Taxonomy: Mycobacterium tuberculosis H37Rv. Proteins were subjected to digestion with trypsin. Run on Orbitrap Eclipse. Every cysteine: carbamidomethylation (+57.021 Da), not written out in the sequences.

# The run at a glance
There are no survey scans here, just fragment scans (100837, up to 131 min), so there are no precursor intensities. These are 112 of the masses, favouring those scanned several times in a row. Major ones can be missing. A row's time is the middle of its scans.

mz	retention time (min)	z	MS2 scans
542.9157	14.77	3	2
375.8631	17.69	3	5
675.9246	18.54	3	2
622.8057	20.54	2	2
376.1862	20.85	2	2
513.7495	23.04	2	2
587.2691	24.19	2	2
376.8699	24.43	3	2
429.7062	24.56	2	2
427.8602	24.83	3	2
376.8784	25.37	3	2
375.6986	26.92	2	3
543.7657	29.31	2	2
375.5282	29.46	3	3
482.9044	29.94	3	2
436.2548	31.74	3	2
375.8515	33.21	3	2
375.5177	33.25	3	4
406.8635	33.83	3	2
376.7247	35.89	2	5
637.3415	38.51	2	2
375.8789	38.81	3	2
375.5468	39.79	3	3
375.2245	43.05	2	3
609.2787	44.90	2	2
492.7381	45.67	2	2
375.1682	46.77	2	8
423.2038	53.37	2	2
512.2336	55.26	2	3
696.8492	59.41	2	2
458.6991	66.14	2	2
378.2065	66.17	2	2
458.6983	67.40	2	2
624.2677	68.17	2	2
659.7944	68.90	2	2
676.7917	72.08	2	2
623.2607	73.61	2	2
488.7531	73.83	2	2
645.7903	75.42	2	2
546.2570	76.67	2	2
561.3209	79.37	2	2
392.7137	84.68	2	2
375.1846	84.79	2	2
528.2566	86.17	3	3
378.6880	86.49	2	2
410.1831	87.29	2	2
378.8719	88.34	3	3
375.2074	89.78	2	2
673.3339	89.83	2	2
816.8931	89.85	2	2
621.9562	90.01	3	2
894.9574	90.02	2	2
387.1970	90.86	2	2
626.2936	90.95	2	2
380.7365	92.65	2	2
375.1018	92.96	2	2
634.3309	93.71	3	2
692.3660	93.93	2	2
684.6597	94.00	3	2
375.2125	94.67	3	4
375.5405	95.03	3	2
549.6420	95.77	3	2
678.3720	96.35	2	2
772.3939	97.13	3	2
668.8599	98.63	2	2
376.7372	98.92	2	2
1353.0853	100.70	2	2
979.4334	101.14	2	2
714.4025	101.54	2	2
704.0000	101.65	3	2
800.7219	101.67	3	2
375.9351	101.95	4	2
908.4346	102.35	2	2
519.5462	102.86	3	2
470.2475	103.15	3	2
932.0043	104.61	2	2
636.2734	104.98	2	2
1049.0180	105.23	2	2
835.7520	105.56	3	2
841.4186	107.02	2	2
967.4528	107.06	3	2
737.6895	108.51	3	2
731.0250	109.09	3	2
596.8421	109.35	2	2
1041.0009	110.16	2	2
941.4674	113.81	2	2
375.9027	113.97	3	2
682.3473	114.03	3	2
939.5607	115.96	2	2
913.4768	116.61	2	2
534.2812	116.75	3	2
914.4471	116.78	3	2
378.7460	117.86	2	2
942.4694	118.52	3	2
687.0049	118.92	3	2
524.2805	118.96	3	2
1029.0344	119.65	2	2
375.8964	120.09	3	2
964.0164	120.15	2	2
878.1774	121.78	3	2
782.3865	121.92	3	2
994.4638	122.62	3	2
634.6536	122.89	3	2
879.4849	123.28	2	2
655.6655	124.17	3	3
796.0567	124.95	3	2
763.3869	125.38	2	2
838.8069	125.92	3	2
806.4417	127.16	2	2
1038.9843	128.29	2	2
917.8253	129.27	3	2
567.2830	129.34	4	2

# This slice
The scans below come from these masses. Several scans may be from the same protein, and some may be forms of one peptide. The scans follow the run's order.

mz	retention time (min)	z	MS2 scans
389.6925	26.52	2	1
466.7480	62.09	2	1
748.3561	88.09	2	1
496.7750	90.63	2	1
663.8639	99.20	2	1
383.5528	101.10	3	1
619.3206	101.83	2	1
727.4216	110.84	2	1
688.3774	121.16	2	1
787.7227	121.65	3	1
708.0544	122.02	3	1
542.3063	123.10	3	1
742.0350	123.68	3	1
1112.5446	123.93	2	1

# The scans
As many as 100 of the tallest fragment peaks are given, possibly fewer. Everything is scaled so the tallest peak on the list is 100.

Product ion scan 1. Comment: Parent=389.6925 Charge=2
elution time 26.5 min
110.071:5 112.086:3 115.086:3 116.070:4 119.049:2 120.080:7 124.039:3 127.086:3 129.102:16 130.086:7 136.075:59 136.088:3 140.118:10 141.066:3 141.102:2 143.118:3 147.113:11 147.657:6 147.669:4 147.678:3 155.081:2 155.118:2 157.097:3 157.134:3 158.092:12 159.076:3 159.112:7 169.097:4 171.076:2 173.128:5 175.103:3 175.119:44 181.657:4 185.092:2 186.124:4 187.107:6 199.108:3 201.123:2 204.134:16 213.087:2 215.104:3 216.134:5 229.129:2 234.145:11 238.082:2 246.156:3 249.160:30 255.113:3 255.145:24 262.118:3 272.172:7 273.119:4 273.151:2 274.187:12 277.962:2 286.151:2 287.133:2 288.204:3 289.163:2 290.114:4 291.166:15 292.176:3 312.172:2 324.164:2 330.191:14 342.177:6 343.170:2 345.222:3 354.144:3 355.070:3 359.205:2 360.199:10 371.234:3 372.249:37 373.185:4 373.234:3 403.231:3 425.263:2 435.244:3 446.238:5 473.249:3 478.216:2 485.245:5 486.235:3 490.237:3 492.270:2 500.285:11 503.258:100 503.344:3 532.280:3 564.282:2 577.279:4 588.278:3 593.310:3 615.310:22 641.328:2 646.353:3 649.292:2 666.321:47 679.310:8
Peak assignments: nothing assigned
First choice: not identified

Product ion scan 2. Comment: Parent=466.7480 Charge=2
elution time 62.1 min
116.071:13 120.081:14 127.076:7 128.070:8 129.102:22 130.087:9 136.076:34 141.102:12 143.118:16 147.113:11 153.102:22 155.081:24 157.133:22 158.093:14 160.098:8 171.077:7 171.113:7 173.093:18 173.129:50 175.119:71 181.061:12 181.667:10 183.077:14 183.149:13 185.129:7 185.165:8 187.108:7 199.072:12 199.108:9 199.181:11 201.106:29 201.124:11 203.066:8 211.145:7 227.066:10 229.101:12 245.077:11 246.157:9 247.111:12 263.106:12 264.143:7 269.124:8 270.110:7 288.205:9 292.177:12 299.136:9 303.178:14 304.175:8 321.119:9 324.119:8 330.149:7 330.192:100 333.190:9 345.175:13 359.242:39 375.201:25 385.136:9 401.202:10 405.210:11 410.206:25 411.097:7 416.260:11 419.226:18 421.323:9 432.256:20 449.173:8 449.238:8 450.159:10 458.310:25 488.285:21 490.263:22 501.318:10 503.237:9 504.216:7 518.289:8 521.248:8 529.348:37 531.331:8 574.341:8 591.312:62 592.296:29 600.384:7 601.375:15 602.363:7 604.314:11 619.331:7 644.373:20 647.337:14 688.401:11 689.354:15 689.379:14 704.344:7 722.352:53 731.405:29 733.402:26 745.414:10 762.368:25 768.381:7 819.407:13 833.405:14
Peak assignments: 129.102 (y1-H2O); 130.087 (y1-NH3); 147.113 (y1); 183.149 (a2); 201.124 (y2-NH3); 211.145 (b2); 345.175 (y4-NH3); 401.202 (y9-H2O²⁺); 410.206 (y9²⁺); 419.226 (y5); 490.263 (y6); 591.312 (y7); 704.344 (y8-H2O); 722.352 (y8); 819.407 (y9)
First choice: LPMTAGSGAK (prob. 99%)
From: Probable transcriptional regulatory protein (Rv2989, O53238)
Another precursor seems to contribute: EASDAVALR/2 at m/z 466.25, with 175.119 (y1); 288.205 (y2); 359.242 (y3); 458.310 (y4); 529.348 (y5); 644.373 (y6); 731.405 (y7)

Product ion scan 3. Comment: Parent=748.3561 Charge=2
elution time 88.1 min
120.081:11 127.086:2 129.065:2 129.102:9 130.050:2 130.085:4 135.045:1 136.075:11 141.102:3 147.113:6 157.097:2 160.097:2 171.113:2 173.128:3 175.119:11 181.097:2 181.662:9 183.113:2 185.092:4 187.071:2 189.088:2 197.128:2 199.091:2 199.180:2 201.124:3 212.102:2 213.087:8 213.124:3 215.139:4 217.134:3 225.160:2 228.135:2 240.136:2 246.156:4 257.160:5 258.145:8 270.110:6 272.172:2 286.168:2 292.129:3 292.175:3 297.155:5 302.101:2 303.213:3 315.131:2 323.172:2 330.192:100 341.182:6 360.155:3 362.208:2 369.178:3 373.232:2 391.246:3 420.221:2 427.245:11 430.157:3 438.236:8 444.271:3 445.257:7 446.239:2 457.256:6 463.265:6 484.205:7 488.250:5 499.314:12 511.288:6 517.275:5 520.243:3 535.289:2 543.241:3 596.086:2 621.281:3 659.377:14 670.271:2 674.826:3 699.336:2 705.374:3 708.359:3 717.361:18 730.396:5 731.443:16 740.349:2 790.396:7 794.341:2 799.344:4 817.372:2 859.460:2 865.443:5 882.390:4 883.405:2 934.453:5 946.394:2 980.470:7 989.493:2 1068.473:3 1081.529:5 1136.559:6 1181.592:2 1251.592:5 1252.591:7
Peak assignments: 120.081 (immonium F); 129.102 (y1-H2O); 130.085 (y1-NH3); 136.075 (immonium Y); 147.113 (y1); 217.134 (a2); 257.160 (y2-H2O); 258.145 (y2-NH3); 360.155 (b3); 438.236 (y3); 674.826 (y12²⁺); 865.443 (y7); 980.470 (y8); 1136.559 (y10); 1251.592 (y11); 1252.591 (y11+i)
First choice: FPDGVDGEQIYQK (prob. 99%)
From: DNA ligase D polymerase domain-containing protein (Rv3730c, O69697)

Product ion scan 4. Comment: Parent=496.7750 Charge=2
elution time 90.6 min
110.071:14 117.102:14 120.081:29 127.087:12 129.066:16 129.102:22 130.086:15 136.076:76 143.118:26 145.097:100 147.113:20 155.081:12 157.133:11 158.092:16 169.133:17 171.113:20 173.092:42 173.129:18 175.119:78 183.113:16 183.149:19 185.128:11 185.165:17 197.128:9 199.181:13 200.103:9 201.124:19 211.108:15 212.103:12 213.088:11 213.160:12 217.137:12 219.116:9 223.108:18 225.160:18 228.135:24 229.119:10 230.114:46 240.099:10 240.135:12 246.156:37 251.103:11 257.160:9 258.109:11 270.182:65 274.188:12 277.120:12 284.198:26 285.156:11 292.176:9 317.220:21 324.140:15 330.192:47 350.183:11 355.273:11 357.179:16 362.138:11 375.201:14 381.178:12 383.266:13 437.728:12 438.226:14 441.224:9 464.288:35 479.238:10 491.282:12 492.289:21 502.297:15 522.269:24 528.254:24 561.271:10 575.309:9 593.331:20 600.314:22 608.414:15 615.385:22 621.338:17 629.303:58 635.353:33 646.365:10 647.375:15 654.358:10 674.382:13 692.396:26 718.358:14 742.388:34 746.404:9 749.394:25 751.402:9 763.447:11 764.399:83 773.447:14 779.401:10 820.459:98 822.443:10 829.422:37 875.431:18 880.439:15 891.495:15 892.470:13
Peak assignments: 120.081 (immonium F); 129.102 (y1-H2O); 130.086 (y1-NH3); 145.097 (a2); 147.113 (y1); 155.081 (b2-H2O); 173.092 (b2); 200.103 (int(AGA)); 212.103 (b3-H2O); 230.114 (b3); 317.220 (y3); 464.288 (y4); 593.331 (y5); 674.382 (y6-H2O); 692.396 (y6); 746.404 (y7-NH3); 820.459 (y8); 891.495 (y9)
First choice: TAGAVEFGIK (prob. 99%)
From: Large ribosomal subunit protein bL27 (rpmA, P9WHB3)
Another precursor seems to contribute: VQELFEAR/2 at m/z 496.26, with 175.119 (y1); 228.135 (b2); 246.156 (y2); 357.179 (b3); 375.201 (y3); 522.269 (y4); 635.353 (y5); 764.399 (y6)

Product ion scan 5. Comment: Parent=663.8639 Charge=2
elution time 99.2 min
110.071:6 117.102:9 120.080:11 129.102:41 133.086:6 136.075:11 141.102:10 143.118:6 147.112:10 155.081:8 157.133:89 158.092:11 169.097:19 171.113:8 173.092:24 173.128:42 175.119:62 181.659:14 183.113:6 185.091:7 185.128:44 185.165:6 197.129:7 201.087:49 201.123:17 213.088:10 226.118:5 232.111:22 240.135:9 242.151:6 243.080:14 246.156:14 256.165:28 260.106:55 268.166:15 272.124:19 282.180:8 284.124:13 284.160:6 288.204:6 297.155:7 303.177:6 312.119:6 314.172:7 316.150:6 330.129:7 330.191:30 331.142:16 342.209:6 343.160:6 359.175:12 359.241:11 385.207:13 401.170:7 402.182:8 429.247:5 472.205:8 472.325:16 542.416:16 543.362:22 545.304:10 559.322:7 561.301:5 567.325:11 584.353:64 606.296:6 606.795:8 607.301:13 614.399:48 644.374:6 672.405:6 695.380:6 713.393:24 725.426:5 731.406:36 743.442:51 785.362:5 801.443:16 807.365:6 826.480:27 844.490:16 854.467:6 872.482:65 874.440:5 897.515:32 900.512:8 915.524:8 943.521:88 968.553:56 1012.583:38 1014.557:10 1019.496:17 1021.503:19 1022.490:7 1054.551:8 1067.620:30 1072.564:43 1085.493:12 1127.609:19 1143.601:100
Peak assignments: 158.092 (y1-NH3); 175.119 (y1); 232.111 (a2); 240.135 (int(PAA)); 242.151 (int(VAA)); 256.165 (int(AAL)); 260.106 (b2); 288.204 (y2); 297.155 (int(PAAG)); 314.172 (int(ALE)); 331.142 (int(CVA)); 359.175 (b3); 385.207 (int(AALE)); 402.182 (int(CVAA)); 567.325 (y6-NH3); 584.353 (y6); 695.380 (y7-H2O); 713.393 (y7); 826.480 (y8); 897.515 (y9); 968.553 (y10); 1067.620 (y11)
First choice: VCVAALEPAAGLR (prob. 99%)
From: Probable transcriptional regulatory protein (Rv2989, O53238)

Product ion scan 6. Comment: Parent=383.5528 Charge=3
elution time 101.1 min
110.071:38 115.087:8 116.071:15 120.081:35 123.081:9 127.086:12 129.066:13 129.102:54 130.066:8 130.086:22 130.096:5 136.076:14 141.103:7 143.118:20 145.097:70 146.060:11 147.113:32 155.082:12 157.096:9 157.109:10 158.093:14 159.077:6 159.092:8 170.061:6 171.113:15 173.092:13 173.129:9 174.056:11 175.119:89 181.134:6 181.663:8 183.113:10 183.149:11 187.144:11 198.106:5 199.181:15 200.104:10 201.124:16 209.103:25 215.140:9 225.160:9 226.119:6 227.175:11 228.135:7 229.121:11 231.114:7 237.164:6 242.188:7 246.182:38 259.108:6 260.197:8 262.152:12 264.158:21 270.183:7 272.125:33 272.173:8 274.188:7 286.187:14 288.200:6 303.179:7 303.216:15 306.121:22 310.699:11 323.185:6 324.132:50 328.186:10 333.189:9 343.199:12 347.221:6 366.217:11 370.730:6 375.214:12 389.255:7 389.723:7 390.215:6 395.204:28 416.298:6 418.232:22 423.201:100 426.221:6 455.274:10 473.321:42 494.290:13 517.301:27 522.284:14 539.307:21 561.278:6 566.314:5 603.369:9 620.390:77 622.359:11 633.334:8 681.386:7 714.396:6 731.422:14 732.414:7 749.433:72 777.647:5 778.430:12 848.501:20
Relative to scan 4, the neutral mass is about 156.10 Da heavier. The peaks in common include that scan's b2. Shifted by that mass: scan 4's y1 to 303.216 (y2 here), y3 to 473.321 (y4 here), y4 to 620.390 (y5 here), y5 to 749.433 (y6 here), y6 to 848.501 (y7 here).
Peak assignments: 120.081 (immonium F); 145.097 (a2); 155.082 (b2-H2O); 157.109 (y1-H2O); 158.093 (y1-NH3); 173.092 (b2); 175.119 (y1); 200.104 (int(AGA)); 228.135 (int(GAV)); 237.164 (y4²⁺); 286.187 (y2-NH3); 303.216 (y2); 310.699 (y5²⁺); 366.217 (y6-H2O²⁺); 416.298 (y3); 473.321 (y4); 603.369 (y5-NH3); 620.390 (y5); 731.422 (y6-H2O); 749.433 (y6); 848.501 (y7)
First choice: TAGAVEFGIKR (prob. 99%)
From: Large ribosomal subunit protein bL27 (rpmA, P9WHB3)
Another precursor seems to contribute: HADVPIVGDVK/3 at m/z 383.88, with 147.113 (y1); 209.103 (b2); 246.182 (y2); 324.132 (b3); 418.232 (y4); 423.201 (b4); 517.301 (y5); 633.334 (b6)

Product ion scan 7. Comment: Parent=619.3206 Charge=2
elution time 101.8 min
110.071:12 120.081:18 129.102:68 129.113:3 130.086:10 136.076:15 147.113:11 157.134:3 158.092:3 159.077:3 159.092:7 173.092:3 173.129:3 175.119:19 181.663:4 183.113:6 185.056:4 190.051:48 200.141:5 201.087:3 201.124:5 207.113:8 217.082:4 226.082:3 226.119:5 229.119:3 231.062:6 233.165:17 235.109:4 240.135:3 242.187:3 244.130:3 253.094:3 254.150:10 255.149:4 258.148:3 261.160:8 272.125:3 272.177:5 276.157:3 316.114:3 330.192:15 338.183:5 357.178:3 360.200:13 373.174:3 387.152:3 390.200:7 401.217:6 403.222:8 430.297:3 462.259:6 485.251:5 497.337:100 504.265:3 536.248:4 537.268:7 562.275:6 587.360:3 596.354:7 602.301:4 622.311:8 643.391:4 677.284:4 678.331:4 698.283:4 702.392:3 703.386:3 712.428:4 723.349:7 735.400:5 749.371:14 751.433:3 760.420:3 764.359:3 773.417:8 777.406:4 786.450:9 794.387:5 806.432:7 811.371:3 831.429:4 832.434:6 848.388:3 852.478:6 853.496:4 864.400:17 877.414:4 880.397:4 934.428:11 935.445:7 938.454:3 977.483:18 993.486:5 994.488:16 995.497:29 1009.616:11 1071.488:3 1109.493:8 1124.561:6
Peak assignments: 120.081 (immonium F); 129.113 (immonium R); 158.092 (y1-NH3); 175.119 (y1); 233.165 (a2); 261.160 (b2); 360.200 (y3); 602.301 (y5); 749.371 (y6); 864.400 (y7); 977.483 (y8); 1124.561 (y9)
First choice: IFIDFNQNAR (prob. 99%)
From: DNA ligase D polymerase domain-containing protein (Rv3730c, O69697)
Another precursor seems to contribute: KDAEAWFNEK/2 at m/z 619.30, with 147.113 (y1); 244.130 (b2); 276.157 (y2); 390.200 (y3); 537.268 (y4); 723.349 (y5); 794.387 (y6); 1109.493 (y9)

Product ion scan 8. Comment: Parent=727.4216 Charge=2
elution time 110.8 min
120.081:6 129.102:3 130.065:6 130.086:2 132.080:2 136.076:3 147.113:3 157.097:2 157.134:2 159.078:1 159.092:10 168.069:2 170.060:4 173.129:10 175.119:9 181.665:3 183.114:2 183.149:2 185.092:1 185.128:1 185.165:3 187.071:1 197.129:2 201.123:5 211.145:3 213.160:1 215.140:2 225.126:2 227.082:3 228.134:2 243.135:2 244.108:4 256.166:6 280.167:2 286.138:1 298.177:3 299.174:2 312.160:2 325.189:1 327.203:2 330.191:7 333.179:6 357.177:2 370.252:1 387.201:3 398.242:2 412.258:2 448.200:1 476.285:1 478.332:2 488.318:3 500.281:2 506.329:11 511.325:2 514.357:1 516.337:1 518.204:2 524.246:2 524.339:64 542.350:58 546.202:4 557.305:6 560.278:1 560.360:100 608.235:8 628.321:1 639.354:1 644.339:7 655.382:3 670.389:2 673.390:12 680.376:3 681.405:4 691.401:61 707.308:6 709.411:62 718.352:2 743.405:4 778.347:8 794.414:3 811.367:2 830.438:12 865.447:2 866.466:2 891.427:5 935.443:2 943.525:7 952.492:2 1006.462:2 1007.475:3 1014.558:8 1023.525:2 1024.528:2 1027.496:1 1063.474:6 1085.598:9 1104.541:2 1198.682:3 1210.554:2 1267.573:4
Peak assignments: 129.102 (a2); 157.097 (b2); 175.119 (y1); 256.166 (b3); 500.281 (y4); 511.325 (b6); 557.305 (y5); 644.339 (y6); 743.405 (y7); 830.438 (y8); 943.525 (y9); 1014.558 (y10); 1085.598 (y11); 1198.682 (y12)
First choice: GVVIAAISVSGPIDR (prob. 90%)
From: Probable transcriptional regulatory protein (Rv2989, O53238)
Another precursor seems to contribute: LPSIPMVQECASANGFTVTR/3 at m/z 726.70, with 211.145 (b2); 298.177 (b3); 476.285 (y4); 639.354 (b6); 680.376 (y6); 794.414 (y7); 952.492 (y9); 1023.525 (y10)

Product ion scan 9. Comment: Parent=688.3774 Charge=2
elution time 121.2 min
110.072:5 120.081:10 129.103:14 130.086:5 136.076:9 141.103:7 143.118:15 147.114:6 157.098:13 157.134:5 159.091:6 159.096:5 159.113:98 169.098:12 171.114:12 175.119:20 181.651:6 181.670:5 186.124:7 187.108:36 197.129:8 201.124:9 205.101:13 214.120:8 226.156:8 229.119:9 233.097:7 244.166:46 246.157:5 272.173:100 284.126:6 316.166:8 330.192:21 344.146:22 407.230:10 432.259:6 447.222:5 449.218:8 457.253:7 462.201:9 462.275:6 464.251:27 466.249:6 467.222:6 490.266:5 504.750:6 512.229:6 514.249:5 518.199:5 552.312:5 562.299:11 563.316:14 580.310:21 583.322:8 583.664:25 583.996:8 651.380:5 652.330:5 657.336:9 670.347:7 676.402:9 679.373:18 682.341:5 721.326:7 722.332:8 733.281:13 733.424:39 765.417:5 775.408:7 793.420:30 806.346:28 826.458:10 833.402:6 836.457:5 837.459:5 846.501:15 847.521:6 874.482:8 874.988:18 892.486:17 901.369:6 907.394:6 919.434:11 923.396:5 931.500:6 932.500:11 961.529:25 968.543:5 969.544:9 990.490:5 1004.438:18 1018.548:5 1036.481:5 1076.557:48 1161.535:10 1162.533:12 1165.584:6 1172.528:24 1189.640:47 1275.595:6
Peak assignments: 129.103 (y1-H2O); 130.086 (y1-NH3); 136.076 (immonium Y); 147.114 (y1); 159.113 (a2); 169.098 (b2-H2O); 187.108 (b2); 226.156 (y2-H2O); 244.166 (y2); 330.192 (y6-NH3²⁺); 344.146 (int(LDD)); 407.230 (y3); 447.222 (y4-NH3); 464.251 (y4); 512.229 (b5-H2O); 563.316 (y5); 676.402 (y6); 679.373 (parent-H2O²⁺); 682.341 (b7-H2O); 733.424 (y7); 846.501 (y8); 961.529 (y9); 969.544 (b10); 1076.557 (y10); 1189.640 (y11)
First choice: SVLDDLGLVGYPK (prob. 99%)
From: DNA ligase D polymerase domain-containing protein (Rv3730c, O69697)

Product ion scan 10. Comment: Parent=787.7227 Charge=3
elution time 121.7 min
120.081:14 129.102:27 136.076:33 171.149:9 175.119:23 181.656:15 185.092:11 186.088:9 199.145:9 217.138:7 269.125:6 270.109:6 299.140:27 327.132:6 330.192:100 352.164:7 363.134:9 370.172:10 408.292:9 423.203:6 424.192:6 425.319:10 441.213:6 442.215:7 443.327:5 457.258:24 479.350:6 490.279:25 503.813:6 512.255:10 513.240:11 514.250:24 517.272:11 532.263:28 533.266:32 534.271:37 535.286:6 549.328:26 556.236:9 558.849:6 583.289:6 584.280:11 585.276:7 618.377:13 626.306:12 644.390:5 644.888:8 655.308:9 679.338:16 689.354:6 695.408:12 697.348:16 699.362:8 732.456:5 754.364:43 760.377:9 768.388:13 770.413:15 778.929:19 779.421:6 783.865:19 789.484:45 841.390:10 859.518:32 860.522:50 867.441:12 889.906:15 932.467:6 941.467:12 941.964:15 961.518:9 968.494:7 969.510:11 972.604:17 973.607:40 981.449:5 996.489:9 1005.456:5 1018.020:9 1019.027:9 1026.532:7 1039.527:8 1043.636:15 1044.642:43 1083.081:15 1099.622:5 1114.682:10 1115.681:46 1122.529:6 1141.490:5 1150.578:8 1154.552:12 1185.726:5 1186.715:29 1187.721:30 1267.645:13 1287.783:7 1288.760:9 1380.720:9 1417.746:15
Peak assignments: 136.076 (immonium Y); 175.119 (y1); 299.140 (a2); 327.132 (b2); 424.192 (b3); 512.255 (y4); 626.306 (y6); 679.338 (y7-H2O); 697.348 (y7); 754.364 (y8); 867.441 (y9); 968.494 (y10); 981.449 (b9); 1018.020 (y21²⁺); 1039.527 (y11); 1154.552 (y12); 1267.645 (y13); 1380.720 (y14)
First choice: YYPDGSQAVLLDATIGAGGHAER (prob. 99%)
From: Ribosomal RNA small subunit methyltransferase H (rsmH, P9WJP1)

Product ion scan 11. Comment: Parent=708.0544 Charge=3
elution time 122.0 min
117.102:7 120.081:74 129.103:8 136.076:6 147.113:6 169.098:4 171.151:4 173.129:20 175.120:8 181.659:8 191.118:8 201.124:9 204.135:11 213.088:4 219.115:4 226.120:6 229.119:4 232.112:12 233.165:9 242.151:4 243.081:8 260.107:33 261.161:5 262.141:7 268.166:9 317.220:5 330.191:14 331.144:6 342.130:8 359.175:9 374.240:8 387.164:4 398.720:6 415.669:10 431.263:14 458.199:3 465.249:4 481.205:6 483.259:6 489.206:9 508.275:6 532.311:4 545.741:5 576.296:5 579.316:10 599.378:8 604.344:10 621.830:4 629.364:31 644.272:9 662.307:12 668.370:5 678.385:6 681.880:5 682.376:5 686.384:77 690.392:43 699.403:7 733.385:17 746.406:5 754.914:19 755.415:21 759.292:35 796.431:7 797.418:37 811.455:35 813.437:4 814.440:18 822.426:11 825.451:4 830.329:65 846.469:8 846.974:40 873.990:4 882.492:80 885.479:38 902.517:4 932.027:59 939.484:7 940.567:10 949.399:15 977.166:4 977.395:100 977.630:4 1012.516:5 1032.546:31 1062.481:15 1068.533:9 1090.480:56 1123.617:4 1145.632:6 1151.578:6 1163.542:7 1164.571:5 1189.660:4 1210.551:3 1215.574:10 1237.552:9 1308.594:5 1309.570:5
Relative to scan 5, this peptide measures about 795.43 Da heavier. Recurring here: scan 5's b2, b3 and y1.
Peak assignments: 175.120 (y1); 232.112 (a2); 242.151 (int(VAA)); 260.107 (b2); 331.144 (int(CVA)); 359.175 (b3); 398.720 (y8-H2O²⁺); 681.880 (y14-NH3²⁺); 690.392 (y14²⁺); 746.406 (y15-NH3²⁺); 754.914 (y15²⁺); 755.415 (y15²⁺+i); 796.431 (y8-H2O); 797.418 (y8-NH3); 811.455 (y16²⁺); 814.440 (y8); 822.426 (b8-H2O); 846.974 (y17²⁺); 882.492 (y18²⁺); 932.027 (y19²⁺); 1123.617 (y11-NH3)
First choice: VCVAALEPAAGLRDTVPVGAR (prob. 90%)
From: Probable transcriptional regulatory protein (Rv2989, O53238)
Another precursor seems to contribute: RDDAADDAFLFAQGPTGGLGK/3 at m/z 708.01, with 147.113 (y1); 204.135 (y2); 317.220 (y3); 374.240 (y4); 387.164 (b3); 431.263 (y5); 458.199 (b4); 532.311 (y6); 629.364 (y7); 686.384 (y8); 759.292 (b7); 830.329 (b8); 885.479 (y10); 977.395 (b9); 1032.546 (y11); 1090.480 (b10); 1145.632 (y12); 1237.552 (b11); 1308.594 (b12)

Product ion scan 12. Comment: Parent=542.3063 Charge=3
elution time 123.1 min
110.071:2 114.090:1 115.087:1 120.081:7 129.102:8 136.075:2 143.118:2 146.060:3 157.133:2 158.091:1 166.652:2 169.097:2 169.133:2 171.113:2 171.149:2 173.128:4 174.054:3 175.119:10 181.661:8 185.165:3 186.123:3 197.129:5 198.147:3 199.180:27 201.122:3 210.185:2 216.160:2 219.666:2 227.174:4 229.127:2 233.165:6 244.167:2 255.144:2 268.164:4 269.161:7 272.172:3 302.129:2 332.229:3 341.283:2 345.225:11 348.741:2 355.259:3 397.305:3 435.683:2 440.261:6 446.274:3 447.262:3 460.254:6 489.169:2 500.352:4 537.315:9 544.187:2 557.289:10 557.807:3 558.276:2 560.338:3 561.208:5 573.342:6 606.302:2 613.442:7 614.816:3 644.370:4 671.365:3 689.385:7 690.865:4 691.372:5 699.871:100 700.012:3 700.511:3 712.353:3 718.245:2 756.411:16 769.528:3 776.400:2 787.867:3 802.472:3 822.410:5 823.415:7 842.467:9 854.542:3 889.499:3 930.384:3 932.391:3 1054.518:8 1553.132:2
Peak assignments: 143.118 (int(IG-CO)); 158.091 (y1-NH3); 171.113 (int(IG)); 175.119 (y1); 199.180 (a2); 227.174 (b2); 229.127 (y2-NH3); 345.225 (y3); 460.254 (y4); 573.342 (y5); 606.302 (y11-NH3²⁺); 614.816 (y11²⁺); 644.370 (y6); 671.365 (y12²⁺); 690.865 (y13-H2O²⁺); 691.372 (y13-H2O²⁺+i); 699.871 (y13²⁺); 756.411 (y14²⁺); 842.467 (y8)
First choice: LIGLDRDPTALDVAR (prob. 99%)
From: Ribosomal RNA small subunit methyltransferase H (rsmH, P9WJP1)

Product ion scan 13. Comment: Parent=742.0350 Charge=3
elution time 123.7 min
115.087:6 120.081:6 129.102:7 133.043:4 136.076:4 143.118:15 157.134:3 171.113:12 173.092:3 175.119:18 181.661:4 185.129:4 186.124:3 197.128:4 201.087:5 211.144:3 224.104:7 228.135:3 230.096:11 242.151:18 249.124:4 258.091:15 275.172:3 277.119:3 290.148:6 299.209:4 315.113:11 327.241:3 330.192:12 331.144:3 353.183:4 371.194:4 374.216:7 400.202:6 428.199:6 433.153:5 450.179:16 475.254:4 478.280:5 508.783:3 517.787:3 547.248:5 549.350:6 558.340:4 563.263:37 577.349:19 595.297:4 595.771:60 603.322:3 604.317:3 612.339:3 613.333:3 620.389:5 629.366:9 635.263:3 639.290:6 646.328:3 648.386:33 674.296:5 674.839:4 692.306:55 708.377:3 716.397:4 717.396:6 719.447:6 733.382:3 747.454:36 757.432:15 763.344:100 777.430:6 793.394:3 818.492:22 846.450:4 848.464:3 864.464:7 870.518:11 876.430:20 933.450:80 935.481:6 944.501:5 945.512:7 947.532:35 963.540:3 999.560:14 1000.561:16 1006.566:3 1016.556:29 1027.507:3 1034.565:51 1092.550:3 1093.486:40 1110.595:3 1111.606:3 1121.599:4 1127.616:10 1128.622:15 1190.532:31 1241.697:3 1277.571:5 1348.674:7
Peak assignments: 133.043 (immonium C(cam)); 143.118 (a2); 157.134 (int(LA-CO)); 171.113 (b2); 173.092 (int(AE-CO)); 175.119 (y1); 185.129 (int(LA)); 201.087 (int(AE)); 228.135 (b3); 230.096 (int(PC-CO)); 258.091 (int(PC)); 290.148 (y2); 315.113 (int(PCG)); 331.144 (int(CGL)); 371.194 (int(AVAE)); 428.199 (int(PCGL)); 433.153 (y3-NH3); 450.179 (y3); 508.783 (b11-H2O²⁺); 517.787 (b11²⁺); 547.248 (y9²⁺); 549.350 (a6); 563.263 (y4); 577.349 (b6); 595.771 (y10²⁺); 620.389 (a7); 639.290 (y11²⁺); 646.328 (b13²⁺); 648.386 (b7); 674.296 (y5-H2O); 674.839 (b14²⁺); 692.306 (y5); 747.454 (b8); 763.344 (y6); 818.492 (b9); 876.430 (y7); 933.450 (y8); 947.532 (b10); 1006.566 (a11); 1016.556 (b11-H2O); 1027.507 (y19²⁺); 1034.565 (b11); 1093.486 (y9); 1190.532 (y10); 1277.571 (y11); 1348.674 (b14)
First choice: AVGVLHAVAESPCGLAELCDR (prob. 99%)
From: Probable transcriptional regulatory protein (Rv2989, O53238)
Another precursor seems to contribute: VAALQEIQAAIGAAR/2 at m/z 741.43, with 242.151 (b3); 374.216 (y4); 558.340 (y6); 612.339 (b6); 757.432 (y8); 870.518 (y9); 999.560 (y10); 1127.616 (y11)

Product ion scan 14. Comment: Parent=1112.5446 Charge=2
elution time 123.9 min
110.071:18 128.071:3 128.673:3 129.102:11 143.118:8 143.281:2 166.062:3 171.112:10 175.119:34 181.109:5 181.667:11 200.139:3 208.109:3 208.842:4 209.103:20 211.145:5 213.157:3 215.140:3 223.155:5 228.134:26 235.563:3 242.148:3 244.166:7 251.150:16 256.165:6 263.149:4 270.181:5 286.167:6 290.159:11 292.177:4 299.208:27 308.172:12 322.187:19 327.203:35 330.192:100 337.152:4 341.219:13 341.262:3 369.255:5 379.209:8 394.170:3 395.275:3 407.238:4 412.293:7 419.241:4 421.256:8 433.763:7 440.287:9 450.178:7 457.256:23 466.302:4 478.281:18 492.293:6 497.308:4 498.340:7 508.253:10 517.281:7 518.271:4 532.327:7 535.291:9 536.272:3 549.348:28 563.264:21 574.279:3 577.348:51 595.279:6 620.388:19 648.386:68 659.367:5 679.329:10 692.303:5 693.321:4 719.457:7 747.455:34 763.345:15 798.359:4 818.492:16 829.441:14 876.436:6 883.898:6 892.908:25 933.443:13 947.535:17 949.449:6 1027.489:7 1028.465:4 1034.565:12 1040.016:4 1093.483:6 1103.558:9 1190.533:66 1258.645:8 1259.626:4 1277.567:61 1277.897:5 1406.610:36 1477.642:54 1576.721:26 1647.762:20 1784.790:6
Same neutral mass as scan 13, at another charge and at about the same time. Recurring here: scan 13's y5, y6, y7, y8, y9, y10, y11 and y19²⁺.
Peak assignments: 110.071 (immonium H); 143.118 (a2); 171.112 (b2); 175.119 (y1); 181.109 (int(HA-CO)); 200.139 (a3); 209.103 (int(HA)); 223.155 (int(LH-CO)); 228.134 (b3); 251.150 (int(LH)); 256.165 (int(VGV)); 270.181 (int(GVL)); 299.208 (a4); 308.172 (int(HAV)); 322.187 (int(LHA)); 327.203 (b4); 379.209 (int(HAVA)); 407.238 (int(GVLH)); 412.293 (a5); 421.256 (int(VLHA)); 440.287 (b5); 450.178 (y3); 549.348 (a6); 563.264 (y4); 577.348 (b6); 620.388 (a7); 648.386 (b7); 692.303 (y5); 719.457 (a8); 747.455 (b8); 763.345 (y6); 818.492 (b9); 876.436 (y7); 883.898 (y16-H2O²⁺); 892.908 (y16²⁺); 933.443 (y8); 947.535 (b10); 949.449 (y17²⁺); 1027.489 (y19²⁺); 1034.565 (b11); 1093.483 (y9); 1103.558 (parent-H2O²⁺); 1190.533 (y10); 1277.567 (y11); 1406.610 (y12); 1477.642 (y13); 1576.721 (y14); 1647.762 (y15); 1784.790 (y16)
First choice: AVGVLHAVAESPCGLAELCDR (prob. 99%)
From: Probable transcriptional regulatory protein (Rv2989, O53238)

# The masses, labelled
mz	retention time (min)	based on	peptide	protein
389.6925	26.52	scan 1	not assigned	-
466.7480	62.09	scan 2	LPMTAGSGAK	Probable transcriptional regulatory protein (O53238)
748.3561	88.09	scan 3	FPDGVDGEQIYQK	DNA ligase D polymerase domain-containing protein (O69697)
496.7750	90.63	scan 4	TAGAVEFGIK	rpmA
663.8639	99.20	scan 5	VCVAALEPAAGLR	Probable transcriptional regulatory protein (O53238)
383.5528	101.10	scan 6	TAGAVEFGIKR	rpmA
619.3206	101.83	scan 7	IFIDFNQNAR	DNA ligase D polymerase domain-containing protein (O69697)
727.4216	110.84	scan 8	GVVIAAISVSGPIDR	Probable transcriptional regulatory protein (O53238)
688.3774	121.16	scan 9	SVLDDLGLVGYPK	DNA ligase D polymerase domain-containing protein (O69697)
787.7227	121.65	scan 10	YYPDGSQAVLLDATIGAGGHAER	rsmH
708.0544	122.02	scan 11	VCVAALEPAAGLRDTVPVGAR	Probable transcriptional regulatory protein (O53238)
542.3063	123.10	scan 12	LIGLDRDPTALDVAR	rsmH
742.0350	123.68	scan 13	AVGVLHAVAESPCGLAELCDR	Probable transcriptional regulatory protein (O53238)
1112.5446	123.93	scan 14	AVGVLHAVAESPCGLAELCDR	Probable transcriptional regulatory protein (O53238)

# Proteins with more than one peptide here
- Scans 2, 5, 8, 11, 13 and 14: 5 peptides of Probable transcriptional regulatory protein (Rv2989, O53238). These scans cover residues 13-33, 109-139 and 195-209 of its 233 residues.
- Scans 3, 7 and 9: 3 peptides of DNA ligase D polymerase domain-containing protein (Rv3730c, O69697). These scans cover residues 63-75, 161-173 and 227-236 of its 346 residues.
- Scans 4 and 6: 2 peptides of Large ribosomal subunit protein bL27 (rpmA, P9WHB3). These scans cover residues 63-73 of its 86 residues.
- Scans 10 and 12: 2 peptides of Ribosomal RNA small subunit methyltransferase H (rsmH, P9WJP1). These scans cover residues 84-106 and 116-130 of its 396 residues.